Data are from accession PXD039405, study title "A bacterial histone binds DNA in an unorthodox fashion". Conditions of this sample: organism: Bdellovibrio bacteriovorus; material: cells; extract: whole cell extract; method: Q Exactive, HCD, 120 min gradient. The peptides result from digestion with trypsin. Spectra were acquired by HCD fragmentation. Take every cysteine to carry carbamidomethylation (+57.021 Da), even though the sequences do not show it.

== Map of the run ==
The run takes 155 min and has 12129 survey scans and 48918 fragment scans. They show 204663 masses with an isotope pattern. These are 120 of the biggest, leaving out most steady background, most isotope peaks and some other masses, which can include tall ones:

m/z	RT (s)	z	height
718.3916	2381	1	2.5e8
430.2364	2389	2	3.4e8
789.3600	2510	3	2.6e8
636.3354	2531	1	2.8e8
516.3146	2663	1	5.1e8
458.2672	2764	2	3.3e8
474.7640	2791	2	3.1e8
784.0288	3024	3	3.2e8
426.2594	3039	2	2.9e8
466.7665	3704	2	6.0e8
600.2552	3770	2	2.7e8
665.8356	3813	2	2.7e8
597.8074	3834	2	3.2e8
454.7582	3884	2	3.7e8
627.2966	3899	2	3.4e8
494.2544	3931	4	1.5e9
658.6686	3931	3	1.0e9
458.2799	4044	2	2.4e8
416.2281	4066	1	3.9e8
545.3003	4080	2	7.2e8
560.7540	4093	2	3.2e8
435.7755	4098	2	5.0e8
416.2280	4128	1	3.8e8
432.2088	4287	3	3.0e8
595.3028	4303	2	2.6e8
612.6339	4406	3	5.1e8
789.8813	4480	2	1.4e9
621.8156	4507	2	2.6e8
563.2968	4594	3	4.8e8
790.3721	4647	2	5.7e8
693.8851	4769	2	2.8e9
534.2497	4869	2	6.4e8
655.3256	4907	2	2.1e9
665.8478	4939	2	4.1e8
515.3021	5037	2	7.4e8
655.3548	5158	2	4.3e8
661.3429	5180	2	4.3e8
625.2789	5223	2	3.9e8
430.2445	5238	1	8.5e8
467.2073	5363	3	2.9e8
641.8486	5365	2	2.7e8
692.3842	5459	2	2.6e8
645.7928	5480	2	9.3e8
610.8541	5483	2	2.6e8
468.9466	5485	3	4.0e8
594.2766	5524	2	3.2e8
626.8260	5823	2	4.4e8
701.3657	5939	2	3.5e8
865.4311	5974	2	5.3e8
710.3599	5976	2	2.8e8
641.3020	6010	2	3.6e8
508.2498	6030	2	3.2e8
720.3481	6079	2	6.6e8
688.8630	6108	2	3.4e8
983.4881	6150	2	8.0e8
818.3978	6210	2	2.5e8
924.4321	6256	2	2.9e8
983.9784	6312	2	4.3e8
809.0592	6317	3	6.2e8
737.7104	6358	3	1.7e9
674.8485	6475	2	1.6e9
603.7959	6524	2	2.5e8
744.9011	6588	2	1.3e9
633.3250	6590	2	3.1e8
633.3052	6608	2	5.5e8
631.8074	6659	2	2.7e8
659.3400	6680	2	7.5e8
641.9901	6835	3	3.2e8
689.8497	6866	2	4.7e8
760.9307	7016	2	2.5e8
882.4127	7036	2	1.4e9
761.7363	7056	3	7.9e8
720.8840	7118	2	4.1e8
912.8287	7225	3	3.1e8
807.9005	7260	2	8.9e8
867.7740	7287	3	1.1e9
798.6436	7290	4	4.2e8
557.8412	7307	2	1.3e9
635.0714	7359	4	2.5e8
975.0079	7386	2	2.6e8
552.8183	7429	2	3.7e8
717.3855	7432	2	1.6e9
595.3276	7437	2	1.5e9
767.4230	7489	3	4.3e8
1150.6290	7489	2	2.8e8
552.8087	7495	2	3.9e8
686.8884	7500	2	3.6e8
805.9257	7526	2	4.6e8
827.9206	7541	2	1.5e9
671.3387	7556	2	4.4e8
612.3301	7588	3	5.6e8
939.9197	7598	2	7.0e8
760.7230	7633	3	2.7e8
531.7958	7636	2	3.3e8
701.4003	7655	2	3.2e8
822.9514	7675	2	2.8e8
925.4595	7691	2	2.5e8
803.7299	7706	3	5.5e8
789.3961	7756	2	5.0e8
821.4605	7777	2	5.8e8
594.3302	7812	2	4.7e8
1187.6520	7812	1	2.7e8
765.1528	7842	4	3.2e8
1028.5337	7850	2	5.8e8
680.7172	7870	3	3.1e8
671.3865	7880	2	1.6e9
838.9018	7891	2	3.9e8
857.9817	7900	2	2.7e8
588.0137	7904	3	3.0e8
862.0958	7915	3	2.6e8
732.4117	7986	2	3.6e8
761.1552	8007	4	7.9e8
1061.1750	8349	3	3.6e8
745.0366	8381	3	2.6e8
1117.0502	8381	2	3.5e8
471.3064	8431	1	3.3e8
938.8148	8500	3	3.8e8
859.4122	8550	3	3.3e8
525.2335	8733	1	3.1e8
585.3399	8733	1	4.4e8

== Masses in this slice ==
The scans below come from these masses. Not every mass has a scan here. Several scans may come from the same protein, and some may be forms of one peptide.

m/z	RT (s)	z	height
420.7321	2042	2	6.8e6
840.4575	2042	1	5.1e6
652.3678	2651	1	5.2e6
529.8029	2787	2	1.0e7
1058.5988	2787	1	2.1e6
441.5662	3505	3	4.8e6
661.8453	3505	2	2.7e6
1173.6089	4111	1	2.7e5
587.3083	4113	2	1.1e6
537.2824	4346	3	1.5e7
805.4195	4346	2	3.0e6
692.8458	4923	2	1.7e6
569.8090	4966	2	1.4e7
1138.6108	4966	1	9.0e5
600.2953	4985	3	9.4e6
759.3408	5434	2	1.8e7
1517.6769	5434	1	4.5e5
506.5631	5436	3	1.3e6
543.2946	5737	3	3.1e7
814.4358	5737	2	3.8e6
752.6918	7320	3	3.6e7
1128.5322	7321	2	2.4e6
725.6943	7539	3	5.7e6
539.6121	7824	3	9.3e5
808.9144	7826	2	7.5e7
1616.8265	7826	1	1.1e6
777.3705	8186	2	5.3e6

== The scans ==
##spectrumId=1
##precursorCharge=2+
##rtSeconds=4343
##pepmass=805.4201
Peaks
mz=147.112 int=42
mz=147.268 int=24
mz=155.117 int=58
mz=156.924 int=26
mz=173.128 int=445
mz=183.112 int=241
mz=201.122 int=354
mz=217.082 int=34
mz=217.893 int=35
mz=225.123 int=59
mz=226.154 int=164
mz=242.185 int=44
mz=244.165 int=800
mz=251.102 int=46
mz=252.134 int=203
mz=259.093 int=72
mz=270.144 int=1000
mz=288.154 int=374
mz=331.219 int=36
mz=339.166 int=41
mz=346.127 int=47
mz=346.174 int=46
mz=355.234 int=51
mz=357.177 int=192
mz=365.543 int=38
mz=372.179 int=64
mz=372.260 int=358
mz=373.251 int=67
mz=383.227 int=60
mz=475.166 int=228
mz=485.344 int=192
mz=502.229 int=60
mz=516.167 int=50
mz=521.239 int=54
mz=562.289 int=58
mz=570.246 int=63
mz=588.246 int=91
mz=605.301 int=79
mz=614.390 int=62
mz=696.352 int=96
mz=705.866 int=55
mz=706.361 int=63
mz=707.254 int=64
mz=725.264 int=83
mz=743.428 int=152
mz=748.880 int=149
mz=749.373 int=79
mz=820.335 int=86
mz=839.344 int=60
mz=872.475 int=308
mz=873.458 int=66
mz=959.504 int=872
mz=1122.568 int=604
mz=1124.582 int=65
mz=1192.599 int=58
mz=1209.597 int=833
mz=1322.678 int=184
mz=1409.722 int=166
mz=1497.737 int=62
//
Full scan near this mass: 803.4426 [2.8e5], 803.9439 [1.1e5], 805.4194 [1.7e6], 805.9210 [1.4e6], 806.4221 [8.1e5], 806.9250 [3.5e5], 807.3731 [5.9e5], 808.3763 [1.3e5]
Identified fragments: {"147.112": "y1", "173.128": "a2", "183.112": "b2-H2O", "201.122": "b2", "217.082": "int(SE)", "226.154": "y2-H2O", "242.185": "int(LK)", "244.165": "y2", "251.102": "int(SY)", "259.093": "int(EE)", "270.144": "b3-H2O", "288.154": "b3", "355.234": "y3-NH3", "372.179": "int(EEL)", "372.260": "y3", "383.227": "b4-H2O", "475.166": "int(SEEE)", "485.344": "y4", "605.301": "y10 2+", "614.390": "y5", "696.352": "y12-H2O 2+", "743.428": "y6", "748.880": "y13 2+", "872.475": "y7", "959.504": "y8", "1122.568": "y9", "1209.597": "y10", "1322.678": "y11", "1409.722": "y12"}
Candidates, best first: {"LSSLSYSEEELKPK": "very strong"}

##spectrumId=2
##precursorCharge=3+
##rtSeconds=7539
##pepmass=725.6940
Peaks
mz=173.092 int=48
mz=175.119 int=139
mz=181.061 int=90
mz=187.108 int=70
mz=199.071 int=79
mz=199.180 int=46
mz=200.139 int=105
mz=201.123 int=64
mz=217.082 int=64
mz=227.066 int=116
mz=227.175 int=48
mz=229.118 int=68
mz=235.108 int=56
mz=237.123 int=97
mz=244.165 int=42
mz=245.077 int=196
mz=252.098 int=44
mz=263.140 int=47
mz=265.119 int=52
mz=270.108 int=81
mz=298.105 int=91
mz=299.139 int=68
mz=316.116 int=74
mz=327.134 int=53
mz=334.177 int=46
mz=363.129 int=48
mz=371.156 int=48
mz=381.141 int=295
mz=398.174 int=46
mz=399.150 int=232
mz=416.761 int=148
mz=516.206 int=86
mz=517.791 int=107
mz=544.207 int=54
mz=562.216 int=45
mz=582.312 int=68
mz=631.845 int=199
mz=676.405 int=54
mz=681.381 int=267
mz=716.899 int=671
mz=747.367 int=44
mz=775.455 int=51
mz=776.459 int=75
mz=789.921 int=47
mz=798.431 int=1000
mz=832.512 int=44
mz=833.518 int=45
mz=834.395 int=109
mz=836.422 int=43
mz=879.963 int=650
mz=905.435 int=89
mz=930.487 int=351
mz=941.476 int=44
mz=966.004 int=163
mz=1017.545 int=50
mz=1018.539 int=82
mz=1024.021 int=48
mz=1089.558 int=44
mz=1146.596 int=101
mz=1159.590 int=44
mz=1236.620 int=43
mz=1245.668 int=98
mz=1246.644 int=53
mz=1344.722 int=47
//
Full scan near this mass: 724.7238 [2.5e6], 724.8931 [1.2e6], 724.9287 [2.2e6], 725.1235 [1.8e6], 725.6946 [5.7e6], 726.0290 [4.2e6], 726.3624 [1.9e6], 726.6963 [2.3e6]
Identified fragments: {"173.092": "int(AT)", "175.119": "y1", "201.123": "int(VE-CO)", "217.082": "a2", "227.066": "b2-H2O", "229.118": "int(VE)", "235.108": "int(YA)", "237.123": "int(TY-CO)", "245.077": "b2", "265.119": "int(TY)", "298.105": "b3-H2O", "299.139": "int(YY-CO)", "316.116": "b3", "327.134": "int(YY)", "334.177": "int(YAV)", "398.174": "int(YYA)", "399.150": "b4-H2O", "416.761": "y6 2+", "517.791": "y8 2+", "562.216": "b5-H2O", "582.312": "y9 2+", "631.845": "y10 2+", "681.381": "y11 2+", "716.899": "y12 2+", "789.921": "y13-NH3 2+", "798.431": "y13 2+", "832.512": "y6", "833.518": "y6 isotope", "879.963": "y14 2+", "930.487": "y15 2+", "966.004": "y16 2+", "1017.545": "y8-NH3", "1146.596": "y9-NH3", "1245.668": "y10-NH3", "1344.722": "y11-NH3"}
Candidates, best first: {"EDATYYAVVESDRLFQIR": "very strong"}

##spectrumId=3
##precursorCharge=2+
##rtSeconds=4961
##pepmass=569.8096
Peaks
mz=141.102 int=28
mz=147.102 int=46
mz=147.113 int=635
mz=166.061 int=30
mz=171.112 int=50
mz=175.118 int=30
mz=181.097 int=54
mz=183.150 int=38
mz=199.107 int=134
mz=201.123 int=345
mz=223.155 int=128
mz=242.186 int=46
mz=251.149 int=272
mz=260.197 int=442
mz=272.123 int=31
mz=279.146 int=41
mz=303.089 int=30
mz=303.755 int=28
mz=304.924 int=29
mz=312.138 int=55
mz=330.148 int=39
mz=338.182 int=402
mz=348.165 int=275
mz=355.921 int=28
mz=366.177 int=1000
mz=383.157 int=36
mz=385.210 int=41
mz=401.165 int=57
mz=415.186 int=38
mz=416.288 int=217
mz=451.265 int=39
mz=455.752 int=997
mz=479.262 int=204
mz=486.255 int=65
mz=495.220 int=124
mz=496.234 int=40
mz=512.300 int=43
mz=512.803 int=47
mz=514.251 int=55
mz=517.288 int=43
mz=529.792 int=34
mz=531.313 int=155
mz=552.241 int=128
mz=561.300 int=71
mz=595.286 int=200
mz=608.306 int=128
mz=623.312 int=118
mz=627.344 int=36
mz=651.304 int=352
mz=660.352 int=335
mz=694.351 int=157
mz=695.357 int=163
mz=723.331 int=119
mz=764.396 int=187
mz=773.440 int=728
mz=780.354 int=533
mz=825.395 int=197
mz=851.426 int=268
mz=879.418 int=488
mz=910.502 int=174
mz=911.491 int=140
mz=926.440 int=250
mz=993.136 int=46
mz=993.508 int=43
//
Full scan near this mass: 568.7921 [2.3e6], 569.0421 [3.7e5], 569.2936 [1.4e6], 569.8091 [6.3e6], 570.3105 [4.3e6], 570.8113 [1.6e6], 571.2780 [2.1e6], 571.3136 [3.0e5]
Identified fragments: {"147.113": "y1", "201.123": "a2", "223.155": "int(LH-CO)", "242.186": "y2-H2O", "251.149": "int(LH)", "260.197": "y2", "272.123": "int(DGV)", "338.182": "a3", "348.165": "b3-H2O", "366.177": "b3", "385.210": "int(DGVI)", "401.165": "int(EDGV)", "416.288": "y4", "451.265": "a4", "455.752": "y8 2+", "479.262": "b4", "495.220": "int(HLED)", "512.300": "y9 2+", "512.803": "y9 2+ isotope", "531.313": "y5", "561.300": "parent-NH3 2+", "608.306": "b5", "660.352": "y6", "723.331": "b6", "773.440": "y7", "780.354": "b7", "851.426": "a8", "879.418": "b8", "910.502": "y8"}
Candidates, best first: {"DLHLEDGVIK": "very strong"}
Probable co-eluting peptide: IPTMVAADYR [z=2] - y1 175.118, y5 595.286, y6 694.351, y7 825.395, y8 926.440

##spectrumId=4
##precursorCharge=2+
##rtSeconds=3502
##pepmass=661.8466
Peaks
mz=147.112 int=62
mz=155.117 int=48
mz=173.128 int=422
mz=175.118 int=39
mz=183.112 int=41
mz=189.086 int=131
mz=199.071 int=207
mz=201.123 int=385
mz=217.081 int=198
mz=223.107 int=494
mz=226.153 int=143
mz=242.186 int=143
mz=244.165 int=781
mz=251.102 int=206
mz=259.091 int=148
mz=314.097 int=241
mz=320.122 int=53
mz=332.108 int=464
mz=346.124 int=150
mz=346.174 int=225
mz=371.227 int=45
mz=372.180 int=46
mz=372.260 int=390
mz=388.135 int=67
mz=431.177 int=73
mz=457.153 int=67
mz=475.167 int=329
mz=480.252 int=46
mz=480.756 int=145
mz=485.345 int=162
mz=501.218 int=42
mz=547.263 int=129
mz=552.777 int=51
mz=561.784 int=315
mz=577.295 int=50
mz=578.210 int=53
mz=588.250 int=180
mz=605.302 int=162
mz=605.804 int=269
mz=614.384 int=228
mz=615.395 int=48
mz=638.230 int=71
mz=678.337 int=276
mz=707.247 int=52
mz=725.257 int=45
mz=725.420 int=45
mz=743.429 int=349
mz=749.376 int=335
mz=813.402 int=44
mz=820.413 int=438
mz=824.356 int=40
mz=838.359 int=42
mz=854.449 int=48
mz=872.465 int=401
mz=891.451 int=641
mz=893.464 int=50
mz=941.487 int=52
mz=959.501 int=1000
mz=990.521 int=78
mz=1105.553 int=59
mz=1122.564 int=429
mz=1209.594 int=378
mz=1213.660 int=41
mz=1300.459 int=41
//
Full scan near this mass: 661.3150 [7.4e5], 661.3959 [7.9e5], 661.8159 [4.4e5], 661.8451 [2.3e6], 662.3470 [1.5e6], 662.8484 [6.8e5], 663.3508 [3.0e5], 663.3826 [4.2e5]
Relative to scan 1, the neutral mass is about 287.15 Da lighter. The peaks in common include scan 1's y4, y5, y6, y7, y8, y9, y10 and y10 2+.
Identified fragments: {"147.112": "y1", "173.128": "a2", "183.112": "b2-H2O", "189.086": "int(SE-CO)", "199.071": "int(SE-H2O)", "201.123": "b2", "217.081": "int(SE)", "223.107": "int(SY-CO)", "226.153": "y2-H2O", "242.186": "int(LK)", "244.165": "y2", "251.102": "int(SY)", "259.091": "int(EE)", "346.124": "int(SEE)", "346.174": "b3-H2O", "371.227": "int(ELK)", "372.260": "y3", "388.135": "int(EEE)", "475.167": "int(SEEE)", "480.252": "y8 2+", "485.345": "y4", "501.218": "int(EEEL)", "552.777": "y9-H2O 2+", "561.784": "y9 2+", "605.302": "y10 2+", "614.384": "y5", "725.420": "y6-H2O", "743.429": "y6", "854.449": "y7-H2O", "872.465": "y7", "941.487": "y8-H2O", "959.501": "y8", "1122.564": "y9", "1209.594": "y10"}
Candidates, best first: {"LSYSEEELKPK": "very strong"}

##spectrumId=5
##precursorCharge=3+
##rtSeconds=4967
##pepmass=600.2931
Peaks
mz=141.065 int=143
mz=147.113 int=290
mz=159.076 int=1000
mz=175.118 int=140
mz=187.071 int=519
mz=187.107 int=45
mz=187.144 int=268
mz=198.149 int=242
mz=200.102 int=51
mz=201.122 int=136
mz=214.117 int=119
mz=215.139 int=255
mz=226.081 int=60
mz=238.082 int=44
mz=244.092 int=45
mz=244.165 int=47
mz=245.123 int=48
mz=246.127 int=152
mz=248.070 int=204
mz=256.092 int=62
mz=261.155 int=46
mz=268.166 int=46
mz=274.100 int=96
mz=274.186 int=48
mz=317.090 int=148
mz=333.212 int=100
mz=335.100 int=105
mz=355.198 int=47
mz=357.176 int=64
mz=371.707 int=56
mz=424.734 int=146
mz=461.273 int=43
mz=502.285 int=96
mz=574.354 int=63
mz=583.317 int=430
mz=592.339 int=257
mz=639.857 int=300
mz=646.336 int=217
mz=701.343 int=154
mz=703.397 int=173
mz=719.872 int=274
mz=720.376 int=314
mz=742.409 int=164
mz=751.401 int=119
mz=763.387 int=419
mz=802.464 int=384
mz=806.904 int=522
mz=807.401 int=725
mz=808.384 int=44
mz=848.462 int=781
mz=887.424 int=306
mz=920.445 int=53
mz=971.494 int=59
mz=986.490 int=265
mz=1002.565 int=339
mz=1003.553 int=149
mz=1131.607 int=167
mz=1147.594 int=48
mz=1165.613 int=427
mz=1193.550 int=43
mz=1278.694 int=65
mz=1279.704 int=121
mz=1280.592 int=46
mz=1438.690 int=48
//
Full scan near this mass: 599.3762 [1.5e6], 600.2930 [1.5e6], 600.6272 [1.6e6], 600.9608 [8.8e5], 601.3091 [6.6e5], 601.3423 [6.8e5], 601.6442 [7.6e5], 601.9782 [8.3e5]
Identified fragments: {"147.113": "y1", "159.076": "a2", "187.071": "b2", "187.107": "int(SV)", "201.122": "int(SL)", "248.070": "int(SC)", "256.092": "b3-H2O", "274.100": "b3", "317.090": "int(SSC-H2O)", "333.212": "y3", "335.100": "int(SSC)", "583.317": "y10 2+", "639.857": "y11 2+", "646.336": "y6", "719.872": "y12 2+", "720.376": "y12 2+ isotope", "763.387": "y13 2+", "806.904": "y14 2+", "807.401": "y14 2+ isotope", "1002.565": "y9", "1147.594": "y10-H2O", "1165.613": "y10", "1278.694": "y11"}
Candidates, best first: {"DASSCIYSLRPSESVK": "very strong"}

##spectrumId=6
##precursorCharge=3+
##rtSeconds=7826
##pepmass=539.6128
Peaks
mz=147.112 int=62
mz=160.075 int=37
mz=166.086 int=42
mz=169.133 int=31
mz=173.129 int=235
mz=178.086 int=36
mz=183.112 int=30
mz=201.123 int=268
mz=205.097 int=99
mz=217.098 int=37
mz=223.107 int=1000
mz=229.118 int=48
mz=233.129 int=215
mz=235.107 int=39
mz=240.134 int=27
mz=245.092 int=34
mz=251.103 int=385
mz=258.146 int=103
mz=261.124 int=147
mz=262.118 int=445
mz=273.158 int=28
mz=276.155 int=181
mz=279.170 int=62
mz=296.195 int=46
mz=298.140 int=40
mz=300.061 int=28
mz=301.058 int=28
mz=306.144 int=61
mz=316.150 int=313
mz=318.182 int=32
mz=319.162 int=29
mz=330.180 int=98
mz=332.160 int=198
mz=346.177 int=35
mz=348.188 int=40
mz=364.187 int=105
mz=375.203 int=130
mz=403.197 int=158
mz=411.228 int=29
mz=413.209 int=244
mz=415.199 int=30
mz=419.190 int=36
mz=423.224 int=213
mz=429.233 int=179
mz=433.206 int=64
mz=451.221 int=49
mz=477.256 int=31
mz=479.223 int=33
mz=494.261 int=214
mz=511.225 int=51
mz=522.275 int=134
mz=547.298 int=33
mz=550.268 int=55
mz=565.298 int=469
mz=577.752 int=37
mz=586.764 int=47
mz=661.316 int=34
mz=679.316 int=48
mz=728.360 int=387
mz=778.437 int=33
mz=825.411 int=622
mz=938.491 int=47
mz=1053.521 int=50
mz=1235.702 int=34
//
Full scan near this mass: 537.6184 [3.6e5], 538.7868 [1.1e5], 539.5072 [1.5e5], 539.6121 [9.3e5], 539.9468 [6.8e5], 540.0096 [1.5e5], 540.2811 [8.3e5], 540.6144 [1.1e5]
Identified fragments: {"147.112": "y1", "173.129": "int(LS-CO)", "183.112": "int(LS-H2O)", "201.123": "int(LS)", "223.107": "a2", "229.118": "int(LD)", "233.129": "int(PY-CO)", "235.107": "int(YA)", "251.103": "b2", "258.146": "y2-H2O", "261.124": "int(PY)", "276.155": "y2", "298.140": "int(SLD-H2O)", "306.144": "int(YAA)", "316.150": "int(SLD)", "332.160": "int(PYA)", "346.177": "b3-H2O", "364.187": "b3", "403.197": "int(PYAA)", "413.209": "y7 2+", "419.190": "int(AAFE)", "423.224": "y3", "429.233": "int(LSLD)", "433.206": "b4-H2O", "451.221": "b4", "494.261": "y4", "550.268": "int(PYAAF)", "565.298": "y5", "661.316": "b6-H2O", "728.360": "y6", "825.411": "y7", "938.491": "y8", "1053.521": "y9"}
Candidates, best first: {"SYLSLDLPYAAFEK": "very strong"}

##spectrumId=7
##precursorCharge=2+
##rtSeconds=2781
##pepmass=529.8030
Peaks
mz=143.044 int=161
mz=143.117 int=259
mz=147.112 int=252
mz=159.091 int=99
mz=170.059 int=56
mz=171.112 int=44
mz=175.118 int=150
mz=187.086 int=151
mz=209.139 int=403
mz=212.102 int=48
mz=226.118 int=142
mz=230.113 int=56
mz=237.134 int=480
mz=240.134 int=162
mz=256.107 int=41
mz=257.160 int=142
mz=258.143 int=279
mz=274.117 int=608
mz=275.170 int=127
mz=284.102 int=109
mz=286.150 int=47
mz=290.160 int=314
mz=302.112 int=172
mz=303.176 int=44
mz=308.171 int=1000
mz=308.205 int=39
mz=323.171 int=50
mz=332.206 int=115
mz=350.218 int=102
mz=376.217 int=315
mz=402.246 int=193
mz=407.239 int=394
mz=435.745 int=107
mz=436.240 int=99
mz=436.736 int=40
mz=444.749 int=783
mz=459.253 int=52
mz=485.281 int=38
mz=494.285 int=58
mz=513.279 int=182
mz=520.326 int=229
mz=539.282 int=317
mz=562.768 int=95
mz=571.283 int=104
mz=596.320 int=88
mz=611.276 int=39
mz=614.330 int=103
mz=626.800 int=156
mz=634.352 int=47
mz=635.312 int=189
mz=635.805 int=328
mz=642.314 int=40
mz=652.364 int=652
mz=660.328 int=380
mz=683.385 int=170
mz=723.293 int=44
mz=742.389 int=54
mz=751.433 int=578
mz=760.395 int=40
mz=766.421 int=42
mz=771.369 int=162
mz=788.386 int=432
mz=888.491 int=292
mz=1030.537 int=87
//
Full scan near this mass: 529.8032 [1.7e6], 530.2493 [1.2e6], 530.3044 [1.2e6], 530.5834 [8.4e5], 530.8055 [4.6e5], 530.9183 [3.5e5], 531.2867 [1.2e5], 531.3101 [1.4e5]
Identified fragments: {"143.117": "a2", "147.112": "y1", "171.112": "b2", "209.139": "int(VH-CO)", "212.102": "int(TQ-H2O)", "230.113": "int(TQ)", "237.134": "int(VH)", "257.160": "y2-H2O", "258.143": "y2-NH3", "275.170": "y2", "290.160": "b3-H2O", "308.171": "b3", "350.218": "int(HVL)", "376.217": "y3", "407.239": "b4", "435.745": "y7-H2O 2+", "436.240": "y7-NH3 2+", "444.749": "y7 2+", "485.281": "y8-H2O 2+", "494.285": "y8 2+", "513.279": "int(HVLY)", "520.326": "b5", "539.282": "y4", "634.352": "y5-H2O", "652.364": "y5", "683.385": "b6", "751.433": "y6", "766.421": "b7-H2O", "888.491": "y7"}
Candidates, best first: {"AVHVLYTQK": "very strong"}

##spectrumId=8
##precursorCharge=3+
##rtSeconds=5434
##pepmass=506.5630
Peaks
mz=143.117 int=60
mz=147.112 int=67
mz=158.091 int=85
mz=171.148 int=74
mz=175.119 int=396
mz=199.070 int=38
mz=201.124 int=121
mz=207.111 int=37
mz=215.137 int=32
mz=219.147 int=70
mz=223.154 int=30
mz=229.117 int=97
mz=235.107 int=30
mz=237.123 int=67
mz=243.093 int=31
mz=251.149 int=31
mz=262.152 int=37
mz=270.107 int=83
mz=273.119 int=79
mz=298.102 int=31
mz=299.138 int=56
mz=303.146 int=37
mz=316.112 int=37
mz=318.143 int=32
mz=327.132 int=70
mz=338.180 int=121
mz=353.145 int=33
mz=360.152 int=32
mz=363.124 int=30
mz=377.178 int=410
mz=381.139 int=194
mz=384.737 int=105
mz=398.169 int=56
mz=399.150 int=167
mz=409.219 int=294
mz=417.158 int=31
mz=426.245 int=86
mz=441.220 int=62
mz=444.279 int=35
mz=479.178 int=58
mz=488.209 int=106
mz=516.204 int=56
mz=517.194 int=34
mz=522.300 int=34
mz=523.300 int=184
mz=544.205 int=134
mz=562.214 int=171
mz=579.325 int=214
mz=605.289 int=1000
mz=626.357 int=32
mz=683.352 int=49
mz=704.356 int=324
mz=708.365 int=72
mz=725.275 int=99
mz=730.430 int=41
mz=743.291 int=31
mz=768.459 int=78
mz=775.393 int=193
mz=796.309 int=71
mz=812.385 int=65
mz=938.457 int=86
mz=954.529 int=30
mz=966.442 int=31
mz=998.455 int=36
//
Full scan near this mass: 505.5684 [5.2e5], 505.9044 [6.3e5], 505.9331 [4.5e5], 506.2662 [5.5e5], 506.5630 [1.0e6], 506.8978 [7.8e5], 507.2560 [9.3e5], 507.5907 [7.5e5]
Against scan 2, the neutral mass is about 657.39 Da lighter. The peaks in common include that scan's b3 and y1. Shifted by that mass, divided by the ion's charge: scan 2's y10 2+ to 303.146 (y5 2+ here).
Identified fragments: {"158.091": "y1-NH3", "175.119": "y1", "201.124": "int(VE-CO)", "207.111": "int(YA-CO)", "229.117": "int(VE)", "235.107": "int(YA)", "273.119": "y2-NH3", "298.102": "b3-H2O", "299.138": "int(YY-CO)", "303.146": "y5 2+", "316.112": "b3", "327.132": "int(YY)", "360.152": "y3-NH3", "377.178": "y3", "398.169": "int(YYA)", "399.150": "b4-H2O", "417.158": "b4", "488.209": "y4-H2O", "562.214": "b5-H2O", "605.289": "y5", "704.356": "y6", "725.275": "b6-H2O", "743.291": "b6", "775.393": "y7", "796.309": "b7-H2O", "938.457": "y8"}
Candidates, best first: {"EDATYYAVVESDR": "very strong"}

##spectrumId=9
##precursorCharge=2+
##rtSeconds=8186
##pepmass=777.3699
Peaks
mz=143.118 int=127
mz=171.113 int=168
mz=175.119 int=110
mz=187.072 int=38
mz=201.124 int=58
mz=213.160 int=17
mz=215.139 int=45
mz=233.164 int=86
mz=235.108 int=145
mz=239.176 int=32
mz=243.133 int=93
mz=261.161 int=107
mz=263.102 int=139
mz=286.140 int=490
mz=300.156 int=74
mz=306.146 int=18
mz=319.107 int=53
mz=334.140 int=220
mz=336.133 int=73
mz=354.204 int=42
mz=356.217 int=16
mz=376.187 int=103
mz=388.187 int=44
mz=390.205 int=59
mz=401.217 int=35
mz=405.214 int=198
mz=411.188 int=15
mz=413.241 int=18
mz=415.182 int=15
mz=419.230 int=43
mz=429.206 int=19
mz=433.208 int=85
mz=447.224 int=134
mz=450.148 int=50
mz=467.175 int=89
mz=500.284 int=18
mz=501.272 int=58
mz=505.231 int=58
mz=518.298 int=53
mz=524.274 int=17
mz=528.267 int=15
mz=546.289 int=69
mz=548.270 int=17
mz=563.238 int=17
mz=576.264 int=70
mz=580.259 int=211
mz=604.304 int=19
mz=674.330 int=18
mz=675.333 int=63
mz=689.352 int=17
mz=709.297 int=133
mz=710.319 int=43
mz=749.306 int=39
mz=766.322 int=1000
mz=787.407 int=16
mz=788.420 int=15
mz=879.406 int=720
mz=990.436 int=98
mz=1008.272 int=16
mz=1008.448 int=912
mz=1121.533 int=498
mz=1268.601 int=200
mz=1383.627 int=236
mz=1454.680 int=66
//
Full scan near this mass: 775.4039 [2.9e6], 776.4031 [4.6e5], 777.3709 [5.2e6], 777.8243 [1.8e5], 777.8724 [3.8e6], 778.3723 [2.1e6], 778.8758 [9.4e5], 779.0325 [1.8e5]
Identified fragments: no assignments
Candidates, best first: unassigned

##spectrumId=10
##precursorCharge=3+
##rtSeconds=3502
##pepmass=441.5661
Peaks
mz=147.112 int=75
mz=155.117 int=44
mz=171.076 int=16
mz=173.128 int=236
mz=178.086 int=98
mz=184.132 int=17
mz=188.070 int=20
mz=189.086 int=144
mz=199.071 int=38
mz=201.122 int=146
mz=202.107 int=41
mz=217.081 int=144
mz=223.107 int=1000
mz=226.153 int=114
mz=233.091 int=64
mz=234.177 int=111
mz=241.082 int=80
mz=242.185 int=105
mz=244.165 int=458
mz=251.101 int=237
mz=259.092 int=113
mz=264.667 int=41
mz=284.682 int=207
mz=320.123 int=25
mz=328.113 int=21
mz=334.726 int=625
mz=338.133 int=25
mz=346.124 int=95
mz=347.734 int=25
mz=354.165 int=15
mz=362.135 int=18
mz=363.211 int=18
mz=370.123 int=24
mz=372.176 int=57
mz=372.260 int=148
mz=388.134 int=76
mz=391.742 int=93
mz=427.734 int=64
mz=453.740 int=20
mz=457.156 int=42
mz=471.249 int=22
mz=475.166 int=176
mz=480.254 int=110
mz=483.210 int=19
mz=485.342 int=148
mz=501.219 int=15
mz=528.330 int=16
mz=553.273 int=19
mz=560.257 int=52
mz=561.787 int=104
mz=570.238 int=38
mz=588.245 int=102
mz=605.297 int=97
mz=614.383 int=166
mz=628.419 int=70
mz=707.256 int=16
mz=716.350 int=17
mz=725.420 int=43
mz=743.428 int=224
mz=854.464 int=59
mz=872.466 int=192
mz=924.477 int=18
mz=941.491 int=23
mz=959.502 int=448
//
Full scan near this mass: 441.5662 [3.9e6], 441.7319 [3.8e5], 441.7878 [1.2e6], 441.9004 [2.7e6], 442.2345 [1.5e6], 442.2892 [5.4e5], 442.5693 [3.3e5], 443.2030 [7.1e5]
Same neutral mass as scan 4, at another charge and at about the same time. Shared peaks include that scan's y4, y5, y6, y7, y8, y8 2+, y9 2+ and y10 2+.
Identified fragments: {"147.112": "y1", "173.128": "a2", "201.122": "b2", "226.153": "y2-H2O", "244.165": "y2", "320.123": "int(SYS-H2O)", "328.113": "int(SEE-H2O)", "338.133": "int(SYS)", "346.124": "int(SEE)", "354.165": "int(EEL-H2O)", "363.211": "y6-H2O 2+", "370.123": "int(EEE-H2O)", "372.176": "int(EEL)", "372.260": "y3", "388.134": "int(EEE)", "427.734": "y7-H2O 2+", "471.249": "y8-H2O 2+", "475.166": "int(SEEE)", "480.254": "y8 2+", "485.342": "y4", "501.219": "int(EEEL)", "553.273": "y9-NH3 2+", "561.787": "y9 2+", "605.297": "y10 2+", "614.383": "y5", "725.420": "y6-H2O", "743.428": "y6", "854.464": "y7-H2O", "872.466": "y7", "941.491": "y8-H2O", "959.502": "y8"}
Candidates, best first: {"LSYSEEELKPK": "very strong"}

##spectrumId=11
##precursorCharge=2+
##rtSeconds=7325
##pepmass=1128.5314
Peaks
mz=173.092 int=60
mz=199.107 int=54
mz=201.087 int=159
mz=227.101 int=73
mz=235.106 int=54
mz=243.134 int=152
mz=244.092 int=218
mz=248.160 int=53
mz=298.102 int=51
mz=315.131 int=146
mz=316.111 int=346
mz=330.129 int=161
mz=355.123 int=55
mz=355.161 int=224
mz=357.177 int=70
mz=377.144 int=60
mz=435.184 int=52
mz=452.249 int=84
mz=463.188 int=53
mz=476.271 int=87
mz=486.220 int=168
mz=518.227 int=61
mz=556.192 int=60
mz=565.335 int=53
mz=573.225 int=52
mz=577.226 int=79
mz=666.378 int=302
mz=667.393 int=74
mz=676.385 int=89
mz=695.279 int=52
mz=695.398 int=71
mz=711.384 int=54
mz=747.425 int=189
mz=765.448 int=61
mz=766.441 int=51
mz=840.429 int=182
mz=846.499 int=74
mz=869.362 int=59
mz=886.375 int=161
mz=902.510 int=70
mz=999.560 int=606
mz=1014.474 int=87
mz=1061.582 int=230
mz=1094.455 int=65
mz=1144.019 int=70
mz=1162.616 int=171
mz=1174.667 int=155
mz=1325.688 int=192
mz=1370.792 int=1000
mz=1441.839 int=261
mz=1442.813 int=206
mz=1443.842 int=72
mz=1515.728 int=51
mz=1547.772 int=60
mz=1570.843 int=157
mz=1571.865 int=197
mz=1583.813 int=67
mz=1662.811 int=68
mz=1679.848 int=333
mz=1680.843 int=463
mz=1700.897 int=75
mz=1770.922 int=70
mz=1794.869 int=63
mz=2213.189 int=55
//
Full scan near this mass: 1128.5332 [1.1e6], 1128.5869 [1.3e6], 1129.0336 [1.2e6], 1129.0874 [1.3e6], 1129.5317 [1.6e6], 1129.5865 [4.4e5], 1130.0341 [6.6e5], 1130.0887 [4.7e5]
Identified fragments: {"173.092": "a2", "201.087": "b2", "248.160": "y2", "298.102": "b3-H2O", "316.111": "b3", "355.161": "int(PEQ)", "377.144": "int(DFN)", "435.184": "a4", "452.249": "y4", "463.188": "b4", "518.227": "int(PEQY)", "565.335": "y5", "577.226": "b5", "666.378": "y6", "747.425": "y7-H2O", "765.448": "y7", "840.429": "y14 2+", "902.510": "y8", "999.560": "y9", "1094.455": "b9", "1162.616": "y10", "1325.688": "y11", "1662.811": "y14-NH3", "1679.848": "y14", "1680.843": "y14 isotope"}
Candidates, best first: {"AEDFNPEQYYPHVTLGFTK": "very strong"}

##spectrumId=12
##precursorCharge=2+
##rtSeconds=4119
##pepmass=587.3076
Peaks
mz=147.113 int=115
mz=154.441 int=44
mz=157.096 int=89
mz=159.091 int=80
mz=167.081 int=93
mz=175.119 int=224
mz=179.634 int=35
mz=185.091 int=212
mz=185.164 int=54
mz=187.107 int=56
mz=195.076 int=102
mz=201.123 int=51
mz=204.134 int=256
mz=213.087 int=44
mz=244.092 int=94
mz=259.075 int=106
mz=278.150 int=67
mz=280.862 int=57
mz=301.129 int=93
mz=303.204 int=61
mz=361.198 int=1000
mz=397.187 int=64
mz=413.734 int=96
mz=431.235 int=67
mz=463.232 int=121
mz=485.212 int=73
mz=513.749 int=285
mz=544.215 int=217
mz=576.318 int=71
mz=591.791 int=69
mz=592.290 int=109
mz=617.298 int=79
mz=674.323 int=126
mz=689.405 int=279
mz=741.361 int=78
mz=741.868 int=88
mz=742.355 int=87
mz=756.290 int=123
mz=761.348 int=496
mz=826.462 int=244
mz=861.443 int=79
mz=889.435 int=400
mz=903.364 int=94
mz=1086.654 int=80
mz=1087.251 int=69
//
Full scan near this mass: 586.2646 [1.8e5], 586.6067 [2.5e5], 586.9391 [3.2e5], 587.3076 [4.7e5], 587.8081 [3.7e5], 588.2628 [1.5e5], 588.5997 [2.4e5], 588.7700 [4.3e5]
Identified fragments: {"147.113": "y1", "157.096": "a2", "167.081": "b2-H2O", "185.091": "b2", "187.107": "y2-NH3", "204.134": "y2", "303.204": "y3", "413.734": "y7 2+", "463.232": "y4", "485.212": "b4", "576.318": "y5", "689.405": "y6", "826.462": "y7"}
Candidates, best first: {"SPYHLLCVGK": "very strong"}
Probable co-eluting peptide: HDQYPDFVSGGEQQR [z=3] - y1 175.119, y3 431.235, b4 544.215, y5 617.298, y6 674.323, b6 756.290, y7 761.348, b7 903.364

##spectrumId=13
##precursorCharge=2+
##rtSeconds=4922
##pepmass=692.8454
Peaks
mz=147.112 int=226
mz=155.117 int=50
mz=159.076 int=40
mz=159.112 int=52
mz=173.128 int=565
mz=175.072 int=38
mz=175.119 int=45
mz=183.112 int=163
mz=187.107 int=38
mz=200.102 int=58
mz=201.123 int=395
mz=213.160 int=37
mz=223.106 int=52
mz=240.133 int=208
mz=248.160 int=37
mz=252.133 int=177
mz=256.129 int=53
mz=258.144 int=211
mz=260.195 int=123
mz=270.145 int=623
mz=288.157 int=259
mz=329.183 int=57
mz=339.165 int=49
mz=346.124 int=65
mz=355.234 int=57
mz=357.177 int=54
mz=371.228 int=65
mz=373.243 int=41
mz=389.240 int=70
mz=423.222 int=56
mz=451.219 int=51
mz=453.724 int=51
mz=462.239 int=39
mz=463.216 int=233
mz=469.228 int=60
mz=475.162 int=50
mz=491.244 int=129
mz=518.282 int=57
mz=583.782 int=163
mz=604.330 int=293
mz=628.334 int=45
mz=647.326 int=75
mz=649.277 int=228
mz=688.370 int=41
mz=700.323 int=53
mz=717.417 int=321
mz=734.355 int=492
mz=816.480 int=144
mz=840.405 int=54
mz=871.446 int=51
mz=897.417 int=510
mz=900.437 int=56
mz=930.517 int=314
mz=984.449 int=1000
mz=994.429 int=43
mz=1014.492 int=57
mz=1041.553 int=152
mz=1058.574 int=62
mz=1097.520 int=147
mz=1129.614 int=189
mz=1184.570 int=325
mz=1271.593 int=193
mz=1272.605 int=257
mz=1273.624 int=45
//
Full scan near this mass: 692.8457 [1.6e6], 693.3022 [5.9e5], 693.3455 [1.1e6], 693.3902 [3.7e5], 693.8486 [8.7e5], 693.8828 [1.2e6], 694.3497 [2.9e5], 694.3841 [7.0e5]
Compared with scan 1, the neutral mass is about 225.15 Da lighter. The peaks in common include scan 1's b2, b3 and y1. Shifted by that mass: that scan's y4 to 260.195 (y2 here), y5 to 389.240 (y3 here), y6 to 518.282 (y4 here), y7 to 647.326 (y5 here), y8 to 734.355 (y6 here).
Identified fragments: {"147.112": "y1", "173.128": "a2", "175.072": "int(SS)", "183.112": "b2-H2O", "201.123": "b2", "260.195": "y2", "270.145": "b3-H2O", "288.157": "b3", "346.124": "int(SEE)", "371.228": "y3-H2O", "389.240": "y3", "451.219": "int(SLSY)", "518.282": "y4", "583.782": "y10-H2O 2+", "647.326": "y5", "734.355": "y6", "897.417": "y7", "984.449": "y8", "1097.520": "y9", "1184.570": "y10", "1271.593": "y11", "1272.605": "y11 isotope"}
Candidates, best first: {"LSSLSYSEEELK": "very strong"}

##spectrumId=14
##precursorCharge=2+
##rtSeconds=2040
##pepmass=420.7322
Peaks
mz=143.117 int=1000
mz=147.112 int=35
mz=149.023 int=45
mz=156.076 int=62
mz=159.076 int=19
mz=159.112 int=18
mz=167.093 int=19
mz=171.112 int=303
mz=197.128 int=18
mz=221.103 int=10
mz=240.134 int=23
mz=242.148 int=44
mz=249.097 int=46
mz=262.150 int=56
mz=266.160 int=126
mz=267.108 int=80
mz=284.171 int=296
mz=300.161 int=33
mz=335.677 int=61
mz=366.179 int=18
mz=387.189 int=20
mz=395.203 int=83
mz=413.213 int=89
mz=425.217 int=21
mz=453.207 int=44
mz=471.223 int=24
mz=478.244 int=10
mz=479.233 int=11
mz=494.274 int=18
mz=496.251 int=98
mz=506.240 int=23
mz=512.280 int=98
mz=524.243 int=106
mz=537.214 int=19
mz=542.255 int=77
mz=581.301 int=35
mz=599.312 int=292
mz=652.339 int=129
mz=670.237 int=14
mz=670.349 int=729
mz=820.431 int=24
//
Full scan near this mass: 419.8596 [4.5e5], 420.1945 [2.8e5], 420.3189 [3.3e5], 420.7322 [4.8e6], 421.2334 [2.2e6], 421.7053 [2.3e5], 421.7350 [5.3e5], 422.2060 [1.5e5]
Identified fragments: {"143.117": "a2", "147.112": "y1", "159.076": "int(AS)", "171.112": "b2", "242.148": "b3", "249.097": "int(EH-H2O)", "266.160": "y2-H2O", "267.108": "int(EH)", "284.171": "y2", "300.161": "y5 2+", "335.677": "y6 2+", "395.203": "y3-H2O", "413.213": "y3", "453.207": "int(SVEH)", "494.274": "y4-H2O", "512.280": "y4", "581.301": "y5-H2O", "599.312": "y5", "652.339": "y6-H2O", "670.349": "y6"}
Candidates, best first: {"GIASVEHK": "very strong"}

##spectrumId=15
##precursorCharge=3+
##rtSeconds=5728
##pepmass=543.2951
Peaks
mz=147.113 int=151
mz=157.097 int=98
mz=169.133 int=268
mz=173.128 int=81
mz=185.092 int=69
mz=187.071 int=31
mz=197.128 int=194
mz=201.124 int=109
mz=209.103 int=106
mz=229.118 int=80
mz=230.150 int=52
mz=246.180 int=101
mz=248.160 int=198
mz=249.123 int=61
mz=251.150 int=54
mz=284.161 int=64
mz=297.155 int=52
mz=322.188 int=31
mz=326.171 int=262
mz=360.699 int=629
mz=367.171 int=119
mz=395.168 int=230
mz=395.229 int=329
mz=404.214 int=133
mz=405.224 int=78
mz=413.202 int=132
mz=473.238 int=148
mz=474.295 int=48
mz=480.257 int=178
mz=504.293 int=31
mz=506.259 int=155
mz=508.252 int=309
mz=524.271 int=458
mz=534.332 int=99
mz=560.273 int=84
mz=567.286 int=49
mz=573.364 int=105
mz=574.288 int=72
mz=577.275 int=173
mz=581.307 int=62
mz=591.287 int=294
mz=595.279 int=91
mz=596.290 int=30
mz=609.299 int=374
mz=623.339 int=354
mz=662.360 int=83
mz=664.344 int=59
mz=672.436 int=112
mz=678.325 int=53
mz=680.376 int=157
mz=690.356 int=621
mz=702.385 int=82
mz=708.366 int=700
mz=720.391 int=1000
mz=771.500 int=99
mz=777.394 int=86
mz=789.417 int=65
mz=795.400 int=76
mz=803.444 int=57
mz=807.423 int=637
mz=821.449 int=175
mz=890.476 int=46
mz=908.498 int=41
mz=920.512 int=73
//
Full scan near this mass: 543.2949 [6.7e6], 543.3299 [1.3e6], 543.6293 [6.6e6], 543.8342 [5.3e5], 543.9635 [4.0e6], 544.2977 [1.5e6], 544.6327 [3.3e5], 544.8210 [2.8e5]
Identified fragments: {"147.113": "y1", "157.097": "int(SP-CO)", "169.133": "int(PV-CO)", "173.128": "int(TV-CO)", "185.092": "int(SP)", "187.071": "b2", "197.128": "int(PV)", "201.124": "int(TV)", "209.103": "int(AH)", "229.118": "int(VE)", "230.150": "y2-H2O", "248.160": "y2", "249.123": "int(FT)", "251.150": "int(HI)", "284.161": "int(SPV)", "322.188": "int(AHI)", "326.171": "int(PVE)", "360.699": "y6 2+", "367.171": "a4", "395.168": "b4", "395.229": "y3", "404.214": "y7 2+", "413.202": "int(SPVE)", "473.238": "int(PVEF)", "480.257": "a5", "506.259": "y4-H2O", "508.252": "b5", "524.271": "y4", "574.288": "int(PVEFT)", "581.307": "a6", "591.287": "b6-H2O", "609.299": "b6", "623.339": "y5", "680.376": "a7", "690.356": "b7-H2O", "702.385": "y6-H2O", "708.366": "b7", "720.391": "y6", "789.417": "y7-H2O", "803.444": "b8-H2O", "807.423": "y7", "821.449": "b8", "890.476": "b9-H2O", "920.512": "y8"}
Candidates, best first: {"GEAHITVISPVEFTK": "very strong"}

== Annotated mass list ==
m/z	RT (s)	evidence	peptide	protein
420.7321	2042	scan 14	GIASVEHK	Swiss Army Knife 2H phosphoesterase domain-containing protein (Q6MLF7)
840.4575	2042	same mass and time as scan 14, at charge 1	GIASVEHK	Swiss Army Knife 2H phosphoesterase domain-containing protein (Q6MLF7)
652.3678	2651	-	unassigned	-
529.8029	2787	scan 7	AVHVLYTQK	Swiss Army Knife 2H phosphoesterase domain-containing protein (Q6MLF7)
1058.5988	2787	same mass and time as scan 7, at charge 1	AVHVLYTQK	Swiss Army Knife 2H phosphoesterase domain-containing protein (Q6MLF7)
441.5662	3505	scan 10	LSYSEEELKPK	Swiss Army Knife 2H phosphoesterase domain-containing protein (Q6MLF7)
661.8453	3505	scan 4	LSYSEEELKPK	Swiss Army Knife 2H phosphoesterase domain-containing protein (Q6MLF7)
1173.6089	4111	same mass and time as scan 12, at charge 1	SPYHLLCVGK	Swiss Army Knife 2H phosphoesterase domain-containing protein (Q6MLF7)
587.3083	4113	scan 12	SPYHLLCVGK	Swiss Army Knife 2H phosphoesterase domain-containing protein (Q6MLF7)
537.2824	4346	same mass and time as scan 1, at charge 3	LSSLSYSEEELKPK	Swiss Army Knife 2H phosphoesterase domain-containing protein (Q6MLF7)
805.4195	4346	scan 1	LSSLSYSEEELKPK	Swiss Army Knife 2H phosphoesterase domain-containing protein (Q6MLF7)
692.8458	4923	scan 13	LSSLSYSEEELK	Swiss Army Knife 2H phosphoesterase domain-containing protein (Q6MLF7)
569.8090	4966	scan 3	DLHLEDGVIK	Swiss Army Knife 2H phosphoesterase domain-containing protein (Q6MLF7)
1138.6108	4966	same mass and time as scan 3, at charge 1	DLHLEDGVIK	Swiss Army Knife 2H phosphoesterase domain-containing protein (Q6MLF7)
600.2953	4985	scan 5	DASSCIYSLRPSESVK	Swiss Army Knife 2H phosphoesterase domain-containing protein (Q6MLF7)
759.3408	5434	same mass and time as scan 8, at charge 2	EDATYYAVVESDR	Swiss Army Knife 2H phosphoesterase domain-containing protein (Q6MLF7)
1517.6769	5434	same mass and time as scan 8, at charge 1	EDATYYAVVESDR	Swiss Army Knife 2H phosphoesterase domain-containing protein (Q6MLF7)
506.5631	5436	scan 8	EDATYYAVVESDR	Swiss Army Knife 2H phosphoesterase domain-containing protein (Q6MLF7)
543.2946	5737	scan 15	GEAHITVISPVEFTK	Swiss Army Knife 2H phosphoesterase domain-containing protein (Q6MLF7)
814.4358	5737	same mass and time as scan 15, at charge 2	GEAHITVISPVEFTK	Swiss Army Knife 2H phosphoesterase domain-containing protein (Q6MLF7)
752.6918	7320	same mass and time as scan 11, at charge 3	AEDFNPEQYYPHVTLGFTK	Swiss Army Knife 2H phosphoesterase domain-containing protein (Q6MLF7)
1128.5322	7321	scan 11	AEDFNPEQYYPHVTLGFTK	Swiss Army Knife 2H phosphoesterase domain-containing protein (Q6MLF7)
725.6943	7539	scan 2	EDATYYAVVESDRLFQIR	Swiss Army Knife 2H phosphoesterase domain-containing protein (Q6MLF7)
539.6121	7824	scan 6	SYLSLDLPYAAFEK	Swiss Army Knife 2H phosphoesterase domain-containing protein (Q6MLF7)
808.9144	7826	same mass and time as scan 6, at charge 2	SYLSLDLPYAAFEK	Swiss Army Knife 2H phosphoesterase domain-containing protein (Q6MLF7)
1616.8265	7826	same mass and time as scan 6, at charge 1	SYLSLDLPYAAFEK	Swiss Army Knife 2H phosphoesterase domain-containing protein (Q6MLF7)
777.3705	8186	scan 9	unassigned	-

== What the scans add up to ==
- Scans 1, 2, 3, 4, 5, 6, 7, 8, 10, 11, 12, 13, 14 and 15: 13 peptides of Swiss Army Knife 2H phosphoesterase domain-containing protein (Bd2054, Q6MLF7). These scans cover residues 25-38, 42-49, 52-65, 82-96, 118-127, 132-149, 151-159, 163-181 and 183-208 of its 209 residues.